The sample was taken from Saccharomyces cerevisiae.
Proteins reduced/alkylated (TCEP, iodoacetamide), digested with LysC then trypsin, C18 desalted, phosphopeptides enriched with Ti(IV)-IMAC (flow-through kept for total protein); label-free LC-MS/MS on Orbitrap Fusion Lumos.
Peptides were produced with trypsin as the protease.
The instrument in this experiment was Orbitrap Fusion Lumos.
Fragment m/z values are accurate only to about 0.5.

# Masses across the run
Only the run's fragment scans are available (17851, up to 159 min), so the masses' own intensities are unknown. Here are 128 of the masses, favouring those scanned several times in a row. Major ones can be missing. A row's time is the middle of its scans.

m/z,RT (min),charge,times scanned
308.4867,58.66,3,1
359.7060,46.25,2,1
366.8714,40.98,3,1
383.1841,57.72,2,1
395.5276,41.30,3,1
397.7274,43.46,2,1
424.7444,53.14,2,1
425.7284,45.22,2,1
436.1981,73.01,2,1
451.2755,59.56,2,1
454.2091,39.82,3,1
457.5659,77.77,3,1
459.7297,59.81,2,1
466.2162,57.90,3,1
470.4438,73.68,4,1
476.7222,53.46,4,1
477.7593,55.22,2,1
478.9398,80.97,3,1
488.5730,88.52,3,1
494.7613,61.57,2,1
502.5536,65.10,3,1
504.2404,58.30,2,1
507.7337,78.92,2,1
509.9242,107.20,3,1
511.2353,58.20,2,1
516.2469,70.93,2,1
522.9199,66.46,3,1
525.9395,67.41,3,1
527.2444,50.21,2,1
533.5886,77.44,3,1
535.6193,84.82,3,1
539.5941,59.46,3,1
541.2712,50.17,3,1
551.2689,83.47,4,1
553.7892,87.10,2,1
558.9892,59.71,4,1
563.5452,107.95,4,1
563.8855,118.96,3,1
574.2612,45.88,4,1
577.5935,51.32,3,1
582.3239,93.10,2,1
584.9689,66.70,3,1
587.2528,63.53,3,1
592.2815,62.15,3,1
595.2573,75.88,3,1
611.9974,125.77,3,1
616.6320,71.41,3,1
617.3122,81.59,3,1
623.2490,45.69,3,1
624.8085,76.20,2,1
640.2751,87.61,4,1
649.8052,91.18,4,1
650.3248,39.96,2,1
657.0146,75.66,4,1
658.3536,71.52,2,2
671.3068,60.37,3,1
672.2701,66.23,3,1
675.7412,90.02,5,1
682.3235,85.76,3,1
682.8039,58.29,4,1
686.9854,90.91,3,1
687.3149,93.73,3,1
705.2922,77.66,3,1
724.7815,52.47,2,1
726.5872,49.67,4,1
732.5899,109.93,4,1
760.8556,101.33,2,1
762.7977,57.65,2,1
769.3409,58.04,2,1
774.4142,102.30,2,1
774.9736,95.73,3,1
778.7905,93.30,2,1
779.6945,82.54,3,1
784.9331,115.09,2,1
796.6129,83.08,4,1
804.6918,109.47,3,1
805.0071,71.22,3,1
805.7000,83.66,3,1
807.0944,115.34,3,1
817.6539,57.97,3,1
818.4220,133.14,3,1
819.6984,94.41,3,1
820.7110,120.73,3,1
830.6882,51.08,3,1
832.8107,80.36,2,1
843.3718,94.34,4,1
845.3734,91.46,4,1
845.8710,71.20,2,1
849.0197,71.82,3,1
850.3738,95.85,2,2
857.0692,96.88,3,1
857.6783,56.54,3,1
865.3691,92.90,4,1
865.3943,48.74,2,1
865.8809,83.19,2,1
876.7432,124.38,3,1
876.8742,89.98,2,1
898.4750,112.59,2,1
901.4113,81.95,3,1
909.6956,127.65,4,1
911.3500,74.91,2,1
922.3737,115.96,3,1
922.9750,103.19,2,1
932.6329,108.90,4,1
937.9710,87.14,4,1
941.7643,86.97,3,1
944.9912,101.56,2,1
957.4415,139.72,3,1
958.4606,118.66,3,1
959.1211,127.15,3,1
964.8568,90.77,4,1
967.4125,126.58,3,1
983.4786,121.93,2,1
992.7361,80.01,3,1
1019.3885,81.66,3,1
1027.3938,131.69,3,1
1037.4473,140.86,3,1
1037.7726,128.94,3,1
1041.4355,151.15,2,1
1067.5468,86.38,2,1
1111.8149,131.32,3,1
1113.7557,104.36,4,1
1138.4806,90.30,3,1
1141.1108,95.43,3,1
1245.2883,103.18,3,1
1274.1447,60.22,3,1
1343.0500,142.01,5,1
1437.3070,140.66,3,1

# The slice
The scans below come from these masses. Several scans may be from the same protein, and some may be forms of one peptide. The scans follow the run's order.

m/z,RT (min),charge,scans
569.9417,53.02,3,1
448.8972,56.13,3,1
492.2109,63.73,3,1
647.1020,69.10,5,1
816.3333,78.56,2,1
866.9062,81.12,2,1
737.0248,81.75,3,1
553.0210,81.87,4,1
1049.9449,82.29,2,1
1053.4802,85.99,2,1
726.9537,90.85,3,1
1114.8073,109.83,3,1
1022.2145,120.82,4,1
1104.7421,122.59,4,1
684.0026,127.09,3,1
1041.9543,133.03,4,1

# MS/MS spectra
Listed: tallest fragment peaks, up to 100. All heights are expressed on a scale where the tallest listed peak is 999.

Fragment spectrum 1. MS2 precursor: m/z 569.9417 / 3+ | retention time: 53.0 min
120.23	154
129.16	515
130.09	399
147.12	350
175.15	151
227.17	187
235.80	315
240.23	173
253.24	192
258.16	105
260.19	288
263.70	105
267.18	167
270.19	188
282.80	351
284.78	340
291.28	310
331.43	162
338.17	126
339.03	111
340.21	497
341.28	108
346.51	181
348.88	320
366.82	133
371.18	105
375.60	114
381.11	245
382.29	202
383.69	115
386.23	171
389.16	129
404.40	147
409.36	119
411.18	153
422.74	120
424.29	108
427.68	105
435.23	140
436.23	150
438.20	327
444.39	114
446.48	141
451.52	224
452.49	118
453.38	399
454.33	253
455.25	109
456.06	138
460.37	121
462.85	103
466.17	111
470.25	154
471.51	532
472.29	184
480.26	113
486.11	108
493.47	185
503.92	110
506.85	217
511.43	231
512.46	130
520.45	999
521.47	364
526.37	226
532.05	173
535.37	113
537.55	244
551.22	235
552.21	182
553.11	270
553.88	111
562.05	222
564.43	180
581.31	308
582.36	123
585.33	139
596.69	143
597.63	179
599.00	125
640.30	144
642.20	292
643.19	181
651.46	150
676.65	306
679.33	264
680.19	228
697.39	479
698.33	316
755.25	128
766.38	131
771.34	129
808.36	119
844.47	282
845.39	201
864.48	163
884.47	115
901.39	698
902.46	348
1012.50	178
Interpreted peaks: F immonium at 120.23, y1-18 at 129.16, y1 at 147.12, b4-98^2 at 227.17, y2 at 260.19, b2 at 270.19, b5-98^2 at 291.28, b5^2 at 340.21, b7-98^2 at 383.69, y3 at 389.16, b6^2 at 404.40, y7^2 at 422.74, y8^2 at 451.52, precursor-98^3 at 537.55, b4 at 551.22, b5-98 at 581.31, b5-98 iso1 at 582.36, y5 at 640.30, b5 at 679.33, y6 at 697.39, b7-98 at 766.38, y7 at 844.47, b7 at 864.48, y8 at 901.39, y8 iso1 at 902.46
Leading candidate: IRS(ph)NQQGFGNHEIK [almost certain]
Protein: Allantoate permease (DAL5, P15365)

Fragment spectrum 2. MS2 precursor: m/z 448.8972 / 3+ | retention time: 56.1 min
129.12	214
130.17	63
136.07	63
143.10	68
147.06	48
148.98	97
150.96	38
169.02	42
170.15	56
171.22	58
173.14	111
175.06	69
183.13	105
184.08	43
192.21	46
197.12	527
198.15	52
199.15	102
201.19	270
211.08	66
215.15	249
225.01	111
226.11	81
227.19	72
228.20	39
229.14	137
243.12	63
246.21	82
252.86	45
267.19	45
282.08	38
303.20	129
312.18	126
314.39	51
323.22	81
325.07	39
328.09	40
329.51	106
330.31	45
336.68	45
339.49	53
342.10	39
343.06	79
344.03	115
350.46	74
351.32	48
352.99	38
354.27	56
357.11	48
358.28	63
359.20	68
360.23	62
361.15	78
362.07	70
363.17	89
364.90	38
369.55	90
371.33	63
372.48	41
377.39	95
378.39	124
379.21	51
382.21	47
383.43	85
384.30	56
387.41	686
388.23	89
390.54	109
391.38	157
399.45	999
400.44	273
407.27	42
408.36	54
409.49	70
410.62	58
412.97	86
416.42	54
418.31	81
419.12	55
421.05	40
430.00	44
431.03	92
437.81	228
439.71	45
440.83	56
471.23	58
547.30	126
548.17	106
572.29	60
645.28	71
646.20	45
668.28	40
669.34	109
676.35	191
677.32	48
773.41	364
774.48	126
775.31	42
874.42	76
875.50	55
Interpreted peaks: y1-18 at 129.12, y1 at 147.06, a2 at 215.15, b2 at 243.12, y2 at 303.20, y6-18^2 at 378.39, y6^2 at 387.41, b7^2 at 399.45, y3 at 418.31, y7^2 at 437.81, b4 at 471.23, y4 at 547.30, b5 at 572.29, b6 at 669.34, y5 at 676.35, y5 iso1 at 677.32, y6 at 773.41, y6 iso1 at 774.48, y7 at 874.42
Leading candidate: EIEVTPEEDRK [almost certain]
Protein: Allantoate permease (DAL5, P15365)

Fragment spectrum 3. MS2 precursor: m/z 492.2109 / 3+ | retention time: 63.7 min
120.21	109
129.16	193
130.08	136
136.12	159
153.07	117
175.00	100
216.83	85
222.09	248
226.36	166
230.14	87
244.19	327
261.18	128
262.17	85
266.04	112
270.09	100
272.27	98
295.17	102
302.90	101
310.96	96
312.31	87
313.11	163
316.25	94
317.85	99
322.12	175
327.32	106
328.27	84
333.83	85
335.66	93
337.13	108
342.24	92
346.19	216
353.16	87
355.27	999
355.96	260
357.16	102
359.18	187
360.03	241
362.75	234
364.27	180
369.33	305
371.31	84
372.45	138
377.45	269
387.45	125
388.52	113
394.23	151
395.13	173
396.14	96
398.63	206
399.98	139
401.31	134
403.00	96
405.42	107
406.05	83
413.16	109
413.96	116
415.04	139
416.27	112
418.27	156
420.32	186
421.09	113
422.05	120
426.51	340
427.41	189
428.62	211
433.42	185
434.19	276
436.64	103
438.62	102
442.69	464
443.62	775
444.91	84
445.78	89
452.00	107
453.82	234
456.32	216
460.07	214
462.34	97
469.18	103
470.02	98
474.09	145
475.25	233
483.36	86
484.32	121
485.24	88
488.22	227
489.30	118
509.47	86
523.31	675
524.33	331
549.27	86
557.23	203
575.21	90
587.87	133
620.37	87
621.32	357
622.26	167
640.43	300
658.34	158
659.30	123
Interpreted peaks: nothing assigned
Leading candidate: no confident match

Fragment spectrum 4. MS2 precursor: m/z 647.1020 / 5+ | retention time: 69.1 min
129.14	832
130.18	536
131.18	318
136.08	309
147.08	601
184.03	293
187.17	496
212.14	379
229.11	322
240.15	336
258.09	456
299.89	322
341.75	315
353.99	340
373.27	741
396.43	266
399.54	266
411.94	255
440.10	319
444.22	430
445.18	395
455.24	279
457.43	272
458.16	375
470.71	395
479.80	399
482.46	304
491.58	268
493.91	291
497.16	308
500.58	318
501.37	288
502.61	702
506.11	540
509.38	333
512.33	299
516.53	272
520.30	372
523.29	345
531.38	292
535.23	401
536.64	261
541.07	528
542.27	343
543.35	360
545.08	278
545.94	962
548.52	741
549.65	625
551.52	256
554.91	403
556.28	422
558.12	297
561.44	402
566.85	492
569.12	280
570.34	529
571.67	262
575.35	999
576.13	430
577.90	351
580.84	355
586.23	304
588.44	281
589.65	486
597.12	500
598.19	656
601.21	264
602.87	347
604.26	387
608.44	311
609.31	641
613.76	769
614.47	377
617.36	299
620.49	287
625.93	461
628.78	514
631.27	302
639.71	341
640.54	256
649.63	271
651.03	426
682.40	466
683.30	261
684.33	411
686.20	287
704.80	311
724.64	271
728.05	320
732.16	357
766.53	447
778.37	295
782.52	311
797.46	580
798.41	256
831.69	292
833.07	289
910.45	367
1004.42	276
Interpreted peaks: Y immonium at 136.08, y1 at 147.08, b2 at 229.11, y3 at 373.27, y7^2 at 399.54, y4 at 444.22, b5 at 586.23, y6 at 682.40, y7 at 797.46, y7 iso1 at 798.41, y8 at 910.45, b9 at 1004.42
Leading candidate: NNSNRPHLAKGES(ph)YQSAEQEIDHTAPEK selected as M+1 [about even]; NNS(ph)NRPHLAKGESYQSAEQEIDHTAPEK selected as M+1 [less likely]; NNSNRPHLAKGESYQS(ph)AEQEIDHTAPEK selected as M+1 [less likely]; NNSNRPHLAKGESY(ph)QSAEQEIDHTAPEK selected as M+1 [less likely]
Localization is not certain.
Protein: Uncharacterized protein YLR257W (YLR257W, Q06146)

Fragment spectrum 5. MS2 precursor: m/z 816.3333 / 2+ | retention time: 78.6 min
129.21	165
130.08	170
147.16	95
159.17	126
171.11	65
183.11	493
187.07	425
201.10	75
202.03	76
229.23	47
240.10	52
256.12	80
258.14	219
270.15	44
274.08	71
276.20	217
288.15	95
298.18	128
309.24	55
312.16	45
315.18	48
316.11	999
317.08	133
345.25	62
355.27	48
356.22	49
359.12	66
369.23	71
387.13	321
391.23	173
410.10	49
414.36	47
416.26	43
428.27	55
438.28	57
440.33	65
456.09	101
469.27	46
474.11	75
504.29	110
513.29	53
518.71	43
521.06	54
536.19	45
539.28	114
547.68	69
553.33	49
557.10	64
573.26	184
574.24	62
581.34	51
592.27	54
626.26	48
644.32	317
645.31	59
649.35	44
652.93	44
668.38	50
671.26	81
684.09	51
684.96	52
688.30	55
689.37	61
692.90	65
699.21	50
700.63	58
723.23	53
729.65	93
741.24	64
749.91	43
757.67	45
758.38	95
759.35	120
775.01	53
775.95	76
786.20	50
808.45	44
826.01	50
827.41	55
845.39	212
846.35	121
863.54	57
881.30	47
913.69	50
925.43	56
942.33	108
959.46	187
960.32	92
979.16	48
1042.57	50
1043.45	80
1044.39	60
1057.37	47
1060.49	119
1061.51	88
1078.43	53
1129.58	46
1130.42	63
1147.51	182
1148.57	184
Interpreted peaks: y1-18 at 129.21, b1 at 130.08, y1 at 147.16, b2-18 at 183.11, b2 at 201.10, y2-18 at 258.14, y2 at 276.20, a3 at 288.15, b3-18 at 298.18, b3 at 316.11, a4 at 359.12, b4-18 at 369.23, b4 at 387.13, y3 at 391.23, b5-18 at 456.09, y4 at 504.29, y5-98 at 573.26, y5-98 iso1 at 574.24, y6-98 at 644.32, y6-98 iso1 at 645.31, y5 at 671.26, b7 at 689.37, y7-98 at 758.38, b8-17 at 759.35, y8-98 at 845.39, y8-98 iso1 at 846.35, y8-18 at 925.43, y9-98 at 959.46, y9-98 iso1 at 960.32, y9 at 1057.37, y10-98 at 1060.49, y10-98 iso1 at 1061.51, y11-98 at 1147.51
Leading candidate: (ac)-SADASTNSNAS(ph)LDEK [highly likely]; (ac)-SADASTNS(ph)NASLDEK [less likely]
Localization is not certain.
Protein: Allantoate permease (DAL5, P15365)

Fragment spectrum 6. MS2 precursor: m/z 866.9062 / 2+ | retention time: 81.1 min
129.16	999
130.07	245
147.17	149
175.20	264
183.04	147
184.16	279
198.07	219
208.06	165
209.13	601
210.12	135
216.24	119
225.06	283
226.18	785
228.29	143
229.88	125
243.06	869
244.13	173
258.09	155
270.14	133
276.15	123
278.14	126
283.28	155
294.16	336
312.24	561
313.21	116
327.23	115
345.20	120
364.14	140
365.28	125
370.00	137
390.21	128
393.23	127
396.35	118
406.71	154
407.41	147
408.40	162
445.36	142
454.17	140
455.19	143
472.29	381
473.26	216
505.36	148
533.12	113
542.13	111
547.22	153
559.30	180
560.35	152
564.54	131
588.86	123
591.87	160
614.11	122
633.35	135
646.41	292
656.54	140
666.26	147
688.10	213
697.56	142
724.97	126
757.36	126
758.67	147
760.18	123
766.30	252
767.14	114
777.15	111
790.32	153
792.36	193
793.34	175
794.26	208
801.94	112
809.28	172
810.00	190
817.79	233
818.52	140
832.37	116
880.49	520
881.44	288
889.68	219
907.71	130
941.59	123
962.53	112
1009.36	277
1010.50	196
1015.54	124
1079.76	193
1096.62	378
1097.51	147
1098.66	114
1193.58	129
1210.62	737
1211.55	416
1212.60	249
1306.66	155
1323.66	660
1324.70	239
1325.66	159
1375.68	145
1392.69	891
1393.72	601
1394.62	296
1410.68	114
Interpreted peaks: y1 at 175.20, b2-17 at 226.18, b2 at 243.06, b3-98 at 312.24, b3-17 at 393.23, y4 at 472.29, y9^2 or b4-18 at 505.36, y5 at 559.30, y6 at 646.41, y14^2 at 810.00, y8 at 880.49, y8 iso1 at 881.44, y10 at 1096.62, y10 iso1 at 1097.51, y11-17 at 1193.58, y11 at 1210.62, y11 iso1 at 1211.55, y12-17 at 1306.66, y12 at 1323.66, y12 iso1 at 1324.70, y13-98 at 1392.69, y13-98 iso1 at 1393.72
Leading candidate: NKS(ph)INSESFSSPSLR [almost certain]
Protein: Uncharacterized protein YLR257W (YLR257W, Q06146)

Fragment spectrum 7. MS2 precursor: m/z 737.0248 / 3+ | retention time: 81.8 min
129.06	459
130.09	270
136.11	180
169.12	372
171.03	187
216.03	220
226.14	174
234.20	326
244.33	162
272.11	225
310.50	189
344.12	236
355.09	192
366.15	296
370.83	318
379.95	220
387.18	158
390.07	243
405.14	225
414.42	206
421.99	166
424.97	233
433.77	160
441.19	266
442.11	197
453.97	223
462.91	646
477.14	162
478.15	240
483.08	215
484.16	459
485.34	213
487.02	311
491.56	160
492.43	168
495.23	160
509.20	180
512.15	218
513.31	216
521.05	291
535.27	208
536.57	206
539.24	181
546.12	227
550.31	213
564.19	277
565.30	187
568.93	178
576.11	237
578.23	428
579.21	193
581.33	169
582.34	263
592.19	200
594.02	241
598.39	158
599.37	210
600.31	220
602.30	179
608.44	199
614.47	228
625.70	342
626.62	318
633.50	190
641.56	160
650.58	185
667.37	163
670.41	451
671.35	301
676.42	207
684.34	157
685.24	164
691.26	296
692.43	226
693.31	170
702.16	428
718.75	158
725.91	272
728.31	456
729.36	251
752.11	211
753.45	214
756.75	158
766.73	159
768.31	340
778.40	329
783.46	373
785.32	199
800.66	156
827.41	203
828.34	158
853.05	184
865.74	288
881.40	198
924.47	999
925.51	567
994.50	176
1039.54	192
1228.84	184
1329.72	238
Interpreted peaks: y1-18 at 129.06, y2 at 234.20, b8^2 at 441.19, y8^2 at 462.91, y4 at 484.16, b10^2 at 535.27, y5-18 at 581.33, y5 at 599.37, y11^2 at 614.47, b7-98 at 670.41, y6 at 728.31, y6 iso1 at 729.36, b7 at 768.31, y14^2 at 778.40, b8-98 at 783.46, y7 at 827.41, b8 at 881.40, y8 at 924.47, y8 iso1 at 925.51, y9 at 1039.54
Leading candidate: AS(ph)KSNSLITSTDPVEDHISK [about even]; ASKS(ph)NSLITSTDPVEDHISK [less likely]; ASKSNS(ph)LITSTDPVEDHISK [less likely]
Localization is not certain.
Protein: Uncharacterized protein YLR257W (YLR257W, Q06146)

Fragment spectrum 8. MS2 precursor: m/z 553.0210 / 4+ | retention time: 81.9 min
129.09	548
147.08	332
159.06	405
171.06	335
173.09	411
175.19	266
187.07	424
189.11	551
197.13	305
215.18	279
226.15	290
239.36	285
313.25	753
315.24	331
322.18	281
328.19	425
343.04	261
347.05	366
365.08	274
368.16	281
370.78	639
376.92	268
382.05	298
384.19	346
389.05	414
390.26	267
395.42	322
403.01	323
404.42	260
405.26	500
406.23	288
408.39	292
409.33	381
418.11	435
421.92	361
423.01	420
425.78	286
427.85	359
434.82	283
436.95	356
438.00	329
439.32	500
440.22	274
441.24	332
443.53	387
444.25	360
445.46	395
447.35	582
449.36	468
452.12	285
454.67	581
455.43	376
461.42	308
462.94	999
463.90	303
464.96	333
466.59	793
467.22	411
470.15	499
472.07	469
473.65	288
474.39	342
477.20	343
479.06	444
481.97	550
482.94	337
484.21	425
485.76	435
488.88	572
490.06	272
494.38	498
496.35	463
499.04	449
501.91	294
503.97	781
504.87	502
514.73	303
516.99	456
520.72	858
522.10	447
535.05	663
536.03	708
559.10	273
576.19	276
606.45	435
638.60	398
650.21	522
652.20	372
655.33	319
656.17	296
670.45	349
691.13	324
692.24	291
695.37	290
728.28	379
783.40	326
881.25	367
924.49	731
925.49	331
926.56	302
Interpreted peaks: y1 at 147.08, b2 at 159.06, y3 at 347.05, y4 at 484.21, b6 at 655.33, y6 at 728.28, y8 at 924.49, y8 iso1 at 925.49
Leading candidate: ASKS(ph)NSLITSTDPVEDHISK [about even]; ASKSNS(ph)LITSTDPVEDHISK [less likely]; AS(ph)KSNSLITSTDPVEDHISK [less likely]
Localization is not certain.
Protein: Uncharacterized protein YLR257W (YLR257W, Q06146)

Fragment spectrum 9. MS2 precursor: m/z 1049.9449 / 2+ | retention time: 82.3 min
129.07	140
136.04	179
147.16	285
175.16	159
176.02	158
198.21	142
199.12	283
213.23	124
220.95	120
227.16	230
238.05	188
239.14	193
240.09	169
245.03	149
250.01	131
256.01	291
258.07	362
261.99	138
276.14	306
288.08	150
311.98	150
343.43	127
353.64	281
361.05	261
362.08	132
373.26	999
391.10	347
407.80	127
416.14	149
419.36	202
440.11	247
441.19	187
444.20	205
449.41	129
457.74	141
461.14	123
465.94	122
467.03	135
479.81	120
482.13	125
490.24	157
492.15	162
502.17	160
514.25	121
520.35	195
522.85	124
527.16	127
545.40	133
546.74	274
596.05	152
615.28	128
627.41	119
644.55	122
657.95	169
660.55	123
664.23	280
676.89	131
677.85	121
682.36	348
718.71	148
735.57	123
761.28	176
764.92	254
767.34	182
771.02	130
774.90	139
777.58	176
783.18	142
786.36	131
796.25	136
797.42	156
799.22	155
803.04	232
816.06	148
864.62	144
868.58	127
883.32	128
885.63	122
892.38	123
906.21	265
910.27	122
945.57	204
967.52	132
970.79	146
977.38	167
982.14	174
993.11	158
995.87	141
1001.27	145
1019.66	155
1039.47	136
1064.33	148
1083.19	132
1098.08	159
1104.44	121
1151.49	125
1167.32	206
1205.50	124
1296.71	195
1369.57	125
Interpreted peaks: y1-18 at 129.07, Y immonium at 136.04, y1 at 147.16, b3-98 at 256.01, y2-18 at 258.07, y2 at 276.14, y3 at 373.26, y4 at 444.20, y9^2 at 520.35, y5 at 545.40, y6 at 682.36, b7-17 at 786.36, y7 at 797.42, y8 at 910.27, y9 at 1039.47, y11 at 1296.71
Leading candidate: GES(ph)YQSAEQEIDHTAPEK [highly likely]; GESYQS(ph)AEQEIDHTAPEK [less likely]; GESY(ph)QSAEQEIDHTAPEK [less likely]
Localization is not certain.
Protein: Uncharacterized protein YLR257W (YLR257W, Q06146)

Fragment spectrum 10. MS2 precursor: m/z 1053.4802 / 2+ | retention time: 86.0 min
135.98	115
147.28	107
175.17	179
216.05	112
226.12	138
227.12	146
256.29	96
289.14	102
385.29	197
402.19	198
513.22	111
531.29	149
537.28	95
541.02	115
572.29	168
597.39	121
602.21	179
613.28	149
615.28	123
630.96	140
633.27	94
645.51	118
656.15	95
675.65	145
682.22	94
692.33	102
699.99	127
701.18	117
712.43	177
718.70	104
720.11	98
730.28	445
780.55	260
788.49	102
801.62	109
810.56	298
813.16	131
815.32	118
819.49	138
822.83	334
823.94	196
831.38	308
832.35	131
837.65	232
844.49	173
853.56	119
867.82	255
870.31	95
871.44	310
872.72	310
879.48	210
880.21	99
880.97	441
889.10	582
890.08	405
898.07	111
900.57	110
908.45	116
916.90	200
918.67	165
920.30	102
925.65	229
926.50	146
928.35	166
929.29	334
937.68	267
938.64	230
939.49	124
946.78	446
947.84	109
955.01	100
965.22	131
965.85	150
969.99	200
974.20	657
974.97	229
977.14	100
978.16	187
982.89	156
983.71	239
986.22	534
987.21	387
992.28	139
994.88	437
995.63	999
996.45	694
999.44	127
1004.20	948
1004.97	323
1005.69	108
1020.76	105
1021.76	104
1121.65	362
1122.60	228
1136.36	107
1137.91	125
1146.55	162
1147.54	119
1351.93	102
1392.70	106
Interpreted peaks: Y immonium at 135.98, y1 at 175.17, y2 at 289.14, y3 at 402.19, y4 at 531.29, b5-18 at 597.39, y5 at 602.21, b5 at 615.28, b6-18 at 712.43, b6 at 730.28, y7 at 788.49, y14-98^2 at 831.38, y8-98 at 871.44, y15-98^2 at 889.10, y16-98^2 at 946.78, y16^2 at 995.63, precursor-98^2 at 1004.20, y10-98 at 1121.65, y10-98 iso1 at 1122.60, b9 at 1136.36, y12-98 at 1392.70
Leading candidate: DDDIRDRSYT(ph)SVAELNR selected as M+1 [about even]; DDDIRDRS(ph)YTSVAELNR selected as M+1 [less likely]
Localization is not certain.
Protein: Uncharacterized protein YLR257W (YLR257W, Q06146)

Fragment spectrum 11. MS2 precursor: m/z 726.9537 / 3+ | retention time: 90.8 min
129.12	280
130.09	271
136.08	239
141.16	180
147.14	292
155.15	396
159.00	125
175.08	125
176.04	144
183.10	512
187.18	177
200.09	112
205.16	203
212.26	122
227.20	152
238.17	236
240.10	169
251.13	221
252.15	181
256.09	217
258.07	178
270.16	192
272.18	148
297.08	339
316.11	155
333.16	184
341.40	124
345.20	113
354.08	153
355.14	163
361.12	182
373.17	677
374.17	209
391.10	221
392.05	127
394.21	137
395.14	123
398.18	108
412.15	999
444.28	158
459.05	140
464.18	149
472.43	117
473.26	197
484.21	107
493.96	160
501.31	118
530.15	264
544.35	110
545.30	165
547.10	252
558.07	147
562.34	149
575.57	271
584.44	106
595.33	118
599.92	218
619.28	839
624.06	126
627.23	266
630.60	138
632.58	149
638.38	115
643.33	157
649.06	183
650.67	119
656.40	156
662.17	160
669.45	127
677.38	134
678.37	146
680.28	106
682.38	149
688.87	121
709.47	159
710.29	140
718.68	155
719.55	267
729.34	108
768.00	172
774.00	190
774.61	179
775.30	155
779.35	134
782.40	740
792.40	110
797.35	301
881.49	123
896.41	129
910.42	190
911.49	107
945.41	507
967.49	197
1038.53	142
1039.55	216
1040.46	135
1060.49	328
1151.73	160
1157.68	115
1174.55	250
Compared with scan 9, the neutral mass is about 79.96 Da heavier. Recurring here: scan 9's y1, y3, y4, y5, y6, y7, y8 and y9.
Interpreted peaks: Y immonium at 136.08, y1 at 147.14, a2 at 159.00, b2 or y3^2 at 187.18, b3-98 at 256.09, b3 at 354.08, y3 at 373.17, y3 iso1 at 374.17, y4 at 444.28, y5 at 545.30, b5-98 at 547.10, y10^2 at 584.44, y11^2 at 649.06, y6 at 682.38, y13^2 at 768.00, y7-18 at 779.35, y7 at 797.35, y8 at 910.42, y8 iso1 at 911.49, y9 at 1039.55, y9 iso1 at 1040.46
Leading candidate: GES(ph)YQS(ph)AEQEIDHTAPEK [highly likely]
Protein: Uncharacterized protein YLR257W (YLR257W, Q06146)

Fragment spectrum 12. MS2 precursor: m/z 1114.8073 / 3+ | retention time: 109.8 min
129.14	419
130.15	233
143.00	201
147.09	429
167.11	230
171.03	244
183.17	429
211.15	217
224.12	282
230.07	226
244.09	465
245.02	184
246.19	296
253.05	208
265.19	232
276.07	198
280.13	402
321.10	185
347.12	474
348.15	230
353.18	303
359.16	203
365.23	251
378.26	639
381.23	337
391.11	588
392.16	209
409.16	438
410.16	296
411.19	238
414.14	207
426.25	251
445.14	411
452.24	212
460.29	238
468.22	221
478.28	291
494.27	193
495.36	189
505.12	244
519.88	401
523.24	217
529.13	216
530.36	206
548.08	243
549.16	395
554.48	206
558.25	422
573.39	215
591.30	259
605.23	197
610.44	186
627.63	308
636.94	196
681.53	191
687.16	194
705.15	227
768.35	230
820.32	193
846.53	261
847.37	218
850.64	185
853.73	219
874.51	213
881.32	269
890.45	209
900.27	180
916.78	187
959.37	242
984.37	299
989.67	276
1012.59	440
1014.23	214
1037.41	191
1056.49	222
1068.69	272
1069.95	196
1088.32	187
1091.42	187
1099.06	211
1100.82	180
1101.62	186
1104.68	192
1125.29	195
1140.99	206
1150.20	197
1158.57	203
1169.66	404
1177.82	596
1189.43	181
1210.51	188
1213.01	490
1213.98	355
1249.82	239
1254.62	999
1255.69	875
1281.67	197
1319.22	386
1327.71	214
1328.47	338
Interpreted peaks: y1-18 at 129.14, y1 at 147.09, a2 at 183.17, b2 at 211.15, y2 at 246.19, b3-98 at 280.13, y3 at 347.12, b3 at 378.26, b5-98 at 478.28, y4 at 494.27, b5-18 at 558.25, b6-98 at 591.30, y6 at 768.35, y16^2 at 984.37, y8 at 1056.49, y20^2 at 1177.82, y21^2 at 1213.01, y10 at 1254.62, y10 iso1 at 1255.69, y24^2 at 1327.71
Leading candidate: LPS(ph)PTLSAAAGVDDC(cam)DGEDHPTC(cam)QNC(cam)FTVK [almost certain]
Protein: Nitrogen regulatory protein DAL80 (DAL80, P26343)

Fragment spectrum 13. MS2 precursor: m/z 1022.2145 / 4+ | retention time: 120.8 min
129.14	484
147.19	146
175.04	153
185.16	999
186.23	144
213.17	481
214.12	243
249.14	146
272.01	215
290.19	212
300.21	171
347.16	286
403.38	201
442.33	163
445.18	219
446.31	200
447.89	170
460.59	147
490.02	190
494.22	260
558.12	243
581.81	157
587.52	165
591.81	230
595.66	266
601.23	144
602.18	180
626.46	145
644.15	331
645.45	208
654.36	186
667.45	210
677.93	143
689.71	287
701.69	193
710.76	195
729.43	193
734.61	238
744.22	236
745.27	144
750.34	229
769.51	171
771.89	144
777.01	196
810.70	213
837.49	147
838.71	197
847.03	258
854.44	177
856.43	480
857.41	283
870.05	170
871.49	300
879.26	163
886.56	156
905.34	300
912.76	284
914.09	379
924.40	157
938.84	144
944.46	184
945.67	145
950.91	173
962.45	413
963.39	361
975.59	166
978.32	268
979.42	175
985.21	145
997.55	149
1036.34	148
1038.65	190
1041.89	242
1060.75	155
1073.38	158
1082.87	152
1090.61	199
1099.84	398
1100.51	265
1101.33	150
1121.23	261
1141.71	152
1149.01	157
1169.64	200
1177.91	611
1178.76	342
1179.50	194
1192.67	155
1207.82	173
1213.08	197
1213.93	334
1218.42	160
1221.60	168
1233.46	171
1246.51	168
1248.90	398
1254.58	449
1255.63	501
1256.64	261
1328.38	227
Interpreted peaks: y1-18 at 129.14, y1 at 147.19, a2 at 185.16, b2 at 213.17, b3 at 300.21, y3 at 347.16, y4 at 494.22, y5 at 654.36, b13-98^2 at 667.45, y6-18 at 750.34, y14^2 at 847.03, b8 at 856.43, b8 iso1 at 857.41, precursor-98^4 at 997.55, b22-98^2 or y18-18^2 at 1090.61, y18^2 at 1099.84, y19^2 at 1149.01, y20^2 at 1177.91, y21^2 at 1213.08, y22^2 at 1248.90, y10 at 1254.58
Leading candidate: VLSDSLKLPS(ph)PTLSAAAGVDDC(cam)DGEDHPTC(cam)QNC(cam)FTVK selected as M+1 [more likely than not]; VLSDSLKLPSPT(ph)LSAAAGVDDC(cam)DGEDHPTC(cam)QNC(cam)FTVK selected as M+1 [less likely]
Localization is not certain.
Protein: Nitrogen regulatory protein DAL80 (DAL80, P26343)

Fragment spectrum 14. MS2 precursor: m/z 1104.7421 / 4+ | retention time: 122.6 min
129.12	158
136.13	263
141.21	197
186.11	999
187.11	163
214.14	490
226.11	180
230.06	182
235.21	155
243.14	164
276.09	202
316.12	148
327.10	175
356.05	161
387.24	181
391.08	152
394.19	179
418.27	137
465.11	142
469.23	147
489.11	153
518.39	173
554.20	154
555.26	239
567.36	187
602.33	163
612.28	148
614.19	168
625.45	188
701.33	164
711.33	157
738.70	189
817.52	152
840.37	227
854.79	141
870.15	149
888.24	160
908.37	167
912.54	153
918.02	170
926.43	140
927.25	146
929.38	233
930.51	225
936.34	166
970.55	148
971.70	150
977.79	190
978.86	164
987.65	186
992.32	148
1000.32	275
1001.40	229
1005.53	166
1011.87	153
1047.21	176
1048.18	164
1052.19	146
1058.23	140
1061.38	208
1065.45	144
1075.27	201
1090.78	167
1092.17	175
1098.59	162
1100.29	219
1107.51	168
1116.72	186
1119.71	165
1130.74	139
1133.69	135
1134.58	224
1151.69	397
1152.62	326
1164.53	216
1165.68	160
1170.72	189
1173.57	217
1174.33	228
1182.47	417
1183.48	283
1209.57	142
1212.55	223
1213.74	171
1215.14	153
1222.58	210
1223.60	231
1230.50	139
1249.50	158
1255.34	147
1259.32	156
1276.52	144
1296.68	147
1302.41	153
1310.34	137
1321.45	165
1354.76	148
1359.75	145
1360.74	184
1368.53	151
Interpreted peaks: y1-18 at 129.12, Y immonium at 136.13, a2 at 186.11, b2 at 214.14, y4 at 418.27, y5 at 555.26, b6 at 614.19, b7 at 701.33, y9-98 at 926.43, b9 at 929.38, y11-98 at 1151.69, y11 at 1249.50, b22^2 at 1259.32
Leading candidate: NVNDGNSLDFQYTNQFNEESEASRLLT(ph)PQTSS(ph)NHALSK [less likely]; NVNDGNSLDFQYTNQFNEESEASRLLT(ph)PQTS(ph)SNHALSK [less likely]; NVNDGNSLDFQYTNQFNEESEAS(ph)RLLTPQTSS(ph)NHALSK [less likely]; NVNDGNSLDFQYTNQFNEESEAS(ph)RLLTPQTS(ph)SNHALSK [less likely]
Localization is not certain.
Protein: Uncharacterized protein YLR257W (YLR257W, Q06146), if the peptide is right

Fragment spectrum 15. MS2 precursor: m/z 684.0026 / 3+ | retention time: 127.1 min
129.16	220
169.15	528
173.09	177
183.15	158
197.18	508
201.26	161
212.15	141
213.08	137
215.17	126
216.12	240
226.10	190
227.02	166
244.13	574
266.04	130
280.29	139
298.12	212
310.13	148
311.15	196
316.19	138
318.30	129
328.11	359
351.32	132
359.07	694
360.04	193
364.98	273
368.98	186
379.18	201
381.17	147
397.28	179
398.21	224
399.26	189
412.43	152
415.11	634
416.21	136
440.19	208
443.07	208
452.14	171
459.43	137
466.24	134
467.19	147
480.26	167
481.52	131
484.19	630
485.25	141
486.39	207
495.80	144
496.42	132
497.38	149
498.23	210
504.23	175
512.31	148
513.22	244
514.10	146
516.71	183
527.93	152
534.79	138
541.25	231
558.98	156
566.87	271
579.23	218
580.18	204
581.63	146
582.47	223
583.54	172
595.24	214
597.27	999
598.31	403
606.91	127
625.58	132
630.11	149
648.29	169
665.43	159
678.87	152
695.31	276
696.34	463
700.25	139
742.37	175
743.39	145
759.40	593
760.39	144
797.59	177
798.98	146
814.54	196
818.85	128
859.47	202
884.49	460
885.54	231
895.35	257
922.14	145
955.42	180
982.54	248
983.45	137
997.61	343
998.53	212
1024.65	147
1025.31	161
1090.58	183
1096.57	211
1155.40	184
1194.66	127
Interpreted peaks: y1-18 at 129.16, a2 at 216.12, b2-18 at 226.10, b2 at 244.13, y3 at 318.30, b3 at 359.07, b3 iso1 at 360.04, y4-18 at 397.28, y4 at 415.11, y4 iso1 at 416.21, b4-18 at 440.19, y5-98 at 484.19, y5-98 iso1 at 485.25, b10^2 at 534.79, b5-18 at 541.25, y6-98 or y12-98^2 at 597.27, y6 at 695.31, y7-98 at 696.34, b7 at 759.40, b7 iso1 at 760.39, y8 at 895.35, b9 at 955.42, y9 at 982.54, y9 iso1 at 983.45, y11 at 1194.66
Leading candidate: NEDVTAEPVLSTVLS(ph)PNGK [almost certain]
Protein: Allantoate permease (DAL5, P15365)

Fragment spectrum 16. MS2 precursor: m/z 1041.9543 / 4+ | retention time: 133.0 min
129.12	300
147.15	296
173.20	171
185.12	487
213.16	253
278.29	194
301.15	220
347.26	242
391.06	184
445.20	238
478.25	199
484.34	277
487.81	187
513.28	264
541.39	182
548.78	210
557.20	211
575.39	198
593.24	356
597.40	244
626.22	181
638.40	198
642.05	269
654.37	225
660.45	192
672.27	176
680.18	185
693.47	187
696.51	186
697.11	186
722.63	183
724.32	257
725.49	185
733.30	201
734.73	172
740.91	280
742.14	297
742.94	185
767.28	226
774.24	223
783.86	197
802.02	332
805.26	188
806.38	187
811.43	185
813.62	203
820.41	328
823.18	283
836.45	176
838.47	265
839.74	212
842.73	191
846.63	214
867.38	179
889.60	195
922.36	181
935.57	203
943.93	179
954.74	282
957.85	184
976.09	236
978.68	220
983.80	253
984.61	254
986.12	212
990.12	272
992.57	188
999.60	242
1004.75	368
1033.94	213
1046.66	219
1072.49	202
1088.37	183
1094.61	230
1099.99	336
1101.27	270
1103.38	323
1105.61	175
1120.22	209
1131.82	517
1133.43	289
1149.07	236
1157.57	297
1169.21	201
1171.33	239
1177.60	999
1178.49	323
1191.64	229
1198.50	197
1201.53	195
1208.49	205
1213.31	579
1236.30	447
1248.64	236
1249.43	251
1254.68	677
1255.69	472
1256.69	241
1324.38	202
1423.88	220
Interpreted peaks: y1-18 at 129.12, y1 at 147.15, a2 at 185.12, b2 at 213.16, y3 at 347.26, b5-98 at 484.34, b6-98 at 597.40, y5 at 654.37, y11^2 at 696.51, b8-98 at 838.47, b19^2 or y16^2 at 984.61, b29-98^3 at 1004.75, y19^2 at 1149.07, y9 at 1157.57, y20^2 at 1177.60, y21^2 at 1213.31, y22^2 at 1248.64, y10 at 1254.68, y10 iso1 at 1255.69
Leading candidate: VLSDS(ph)LKLPS(ph)PTLSAAAGVDDC(cam)DGEDHPTC(cam)QNC(cam)FTVK [about even]; VLS(ph)DSLKLPS(ph)PTLSAAAGVDDC(cam)DGEDHPTC(cam)QNC(cam)FTVK [less likely]; VLSDS(ph)LKLPSPTLS(ph)AAAGVDDC(cam)DGEDHPTC(cam)QNC(cam)FTVK [less likely]; VLS(ph)DSLKLPSPTLS(ph)AAAGVDDC(cam)DGEDHPTC(cam)QNC(cam)FTVK [less likely]
Localization is not certain.
Protein: Nitrogen regulatory protein DAL80 (DAL80, P26343), if the peptide is right

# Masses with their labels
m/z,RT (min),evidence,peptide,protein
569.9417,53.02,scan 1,IRS(ph)NQQGFGNHEIK,DAL5
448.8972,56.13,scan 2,EIEVTPEEDRK,DAL5
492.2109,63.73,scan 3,unknown,-
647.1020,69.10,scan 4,NNSNRPHLAKGES(ph)YQSAEQEIDHTAPEK selected as M+1 (site uncertain),YLR257W
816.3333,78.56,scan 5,(ac)-SADASTNSNAS(ph)LDEK (site uncertain),DAL5
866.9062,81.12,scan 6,NKS(ph)INSESFSSPSLR,YLR257W
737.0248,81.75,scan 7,AS(ph)KSNSLITSTDPVEDHISK (site uncertain),YLR257W
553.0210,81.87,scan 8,ASKS(ph)NSLITSTDPVEDHISK (site uncertain),YLR257W
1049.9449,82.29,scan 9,GES(ph)YQSAEQEIDHTAPEK (site uncertain),YLR257W
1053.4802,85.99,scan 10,DDDIRDRSYT(ph)SVAELNR selected as M+1 (site uncertain),YLR257W
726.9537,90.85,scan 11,GES(ph)YQS(ph)AEQEIDHTAPEK,YLR257W
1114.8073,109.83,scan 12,LPS(ph)PTLSAAAGVDDC(cam)DGEDHPTC(cam)QNC(cam)FTVK,DAL80
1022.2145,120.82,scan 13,VLSDSLKLPS(ph)PTLSAAAGVDDC(cam)DGEDHPTC(cam)QNC(cam)FTVK selected as M+1 (site uncertain),DAL80
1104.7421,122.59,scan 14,NVNDGNSLDFQYTNQFNEESEASRLLT(ph)PQTSS(ph)NHALSK (only a guess),"YLR257W, if the peptide is right"
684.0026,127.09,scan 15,NEDVTAEPVLSTVLS(ph)PNGK,DAL5
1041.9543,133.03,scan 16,VLSDS(ph)LKLPS(ph)PTLSAAAGVDDC(cam)DGEDHPTC(cam)QNC(cam)FTVK (only a guess),"DAL80, if the peptide is right"

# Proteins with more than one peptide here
- Scans 1, 2, 5 and 15: 4 peptides of Allantoate permease (DAL5, P15365). These scans cover residues 2-16, 28-46, 66-76 and 291-304 of its 543 residues.
- Scans 4, 6, 7, 8, 9, 10 and 11: 5 peptides of Uncharacterized protein YLR257W (YLR257W, Q06146). These scans cover residues 59-75, 119-153 and 185-212 of its 321 residues. Scan 14 may belong here too.
- Scans 12 and 13: 2 peptides of Nitrogen regulatory protein DAL80 (DAL80, P26343). These scans cover residues 2-38 of its 269 residues. Scan 16 may belong here too.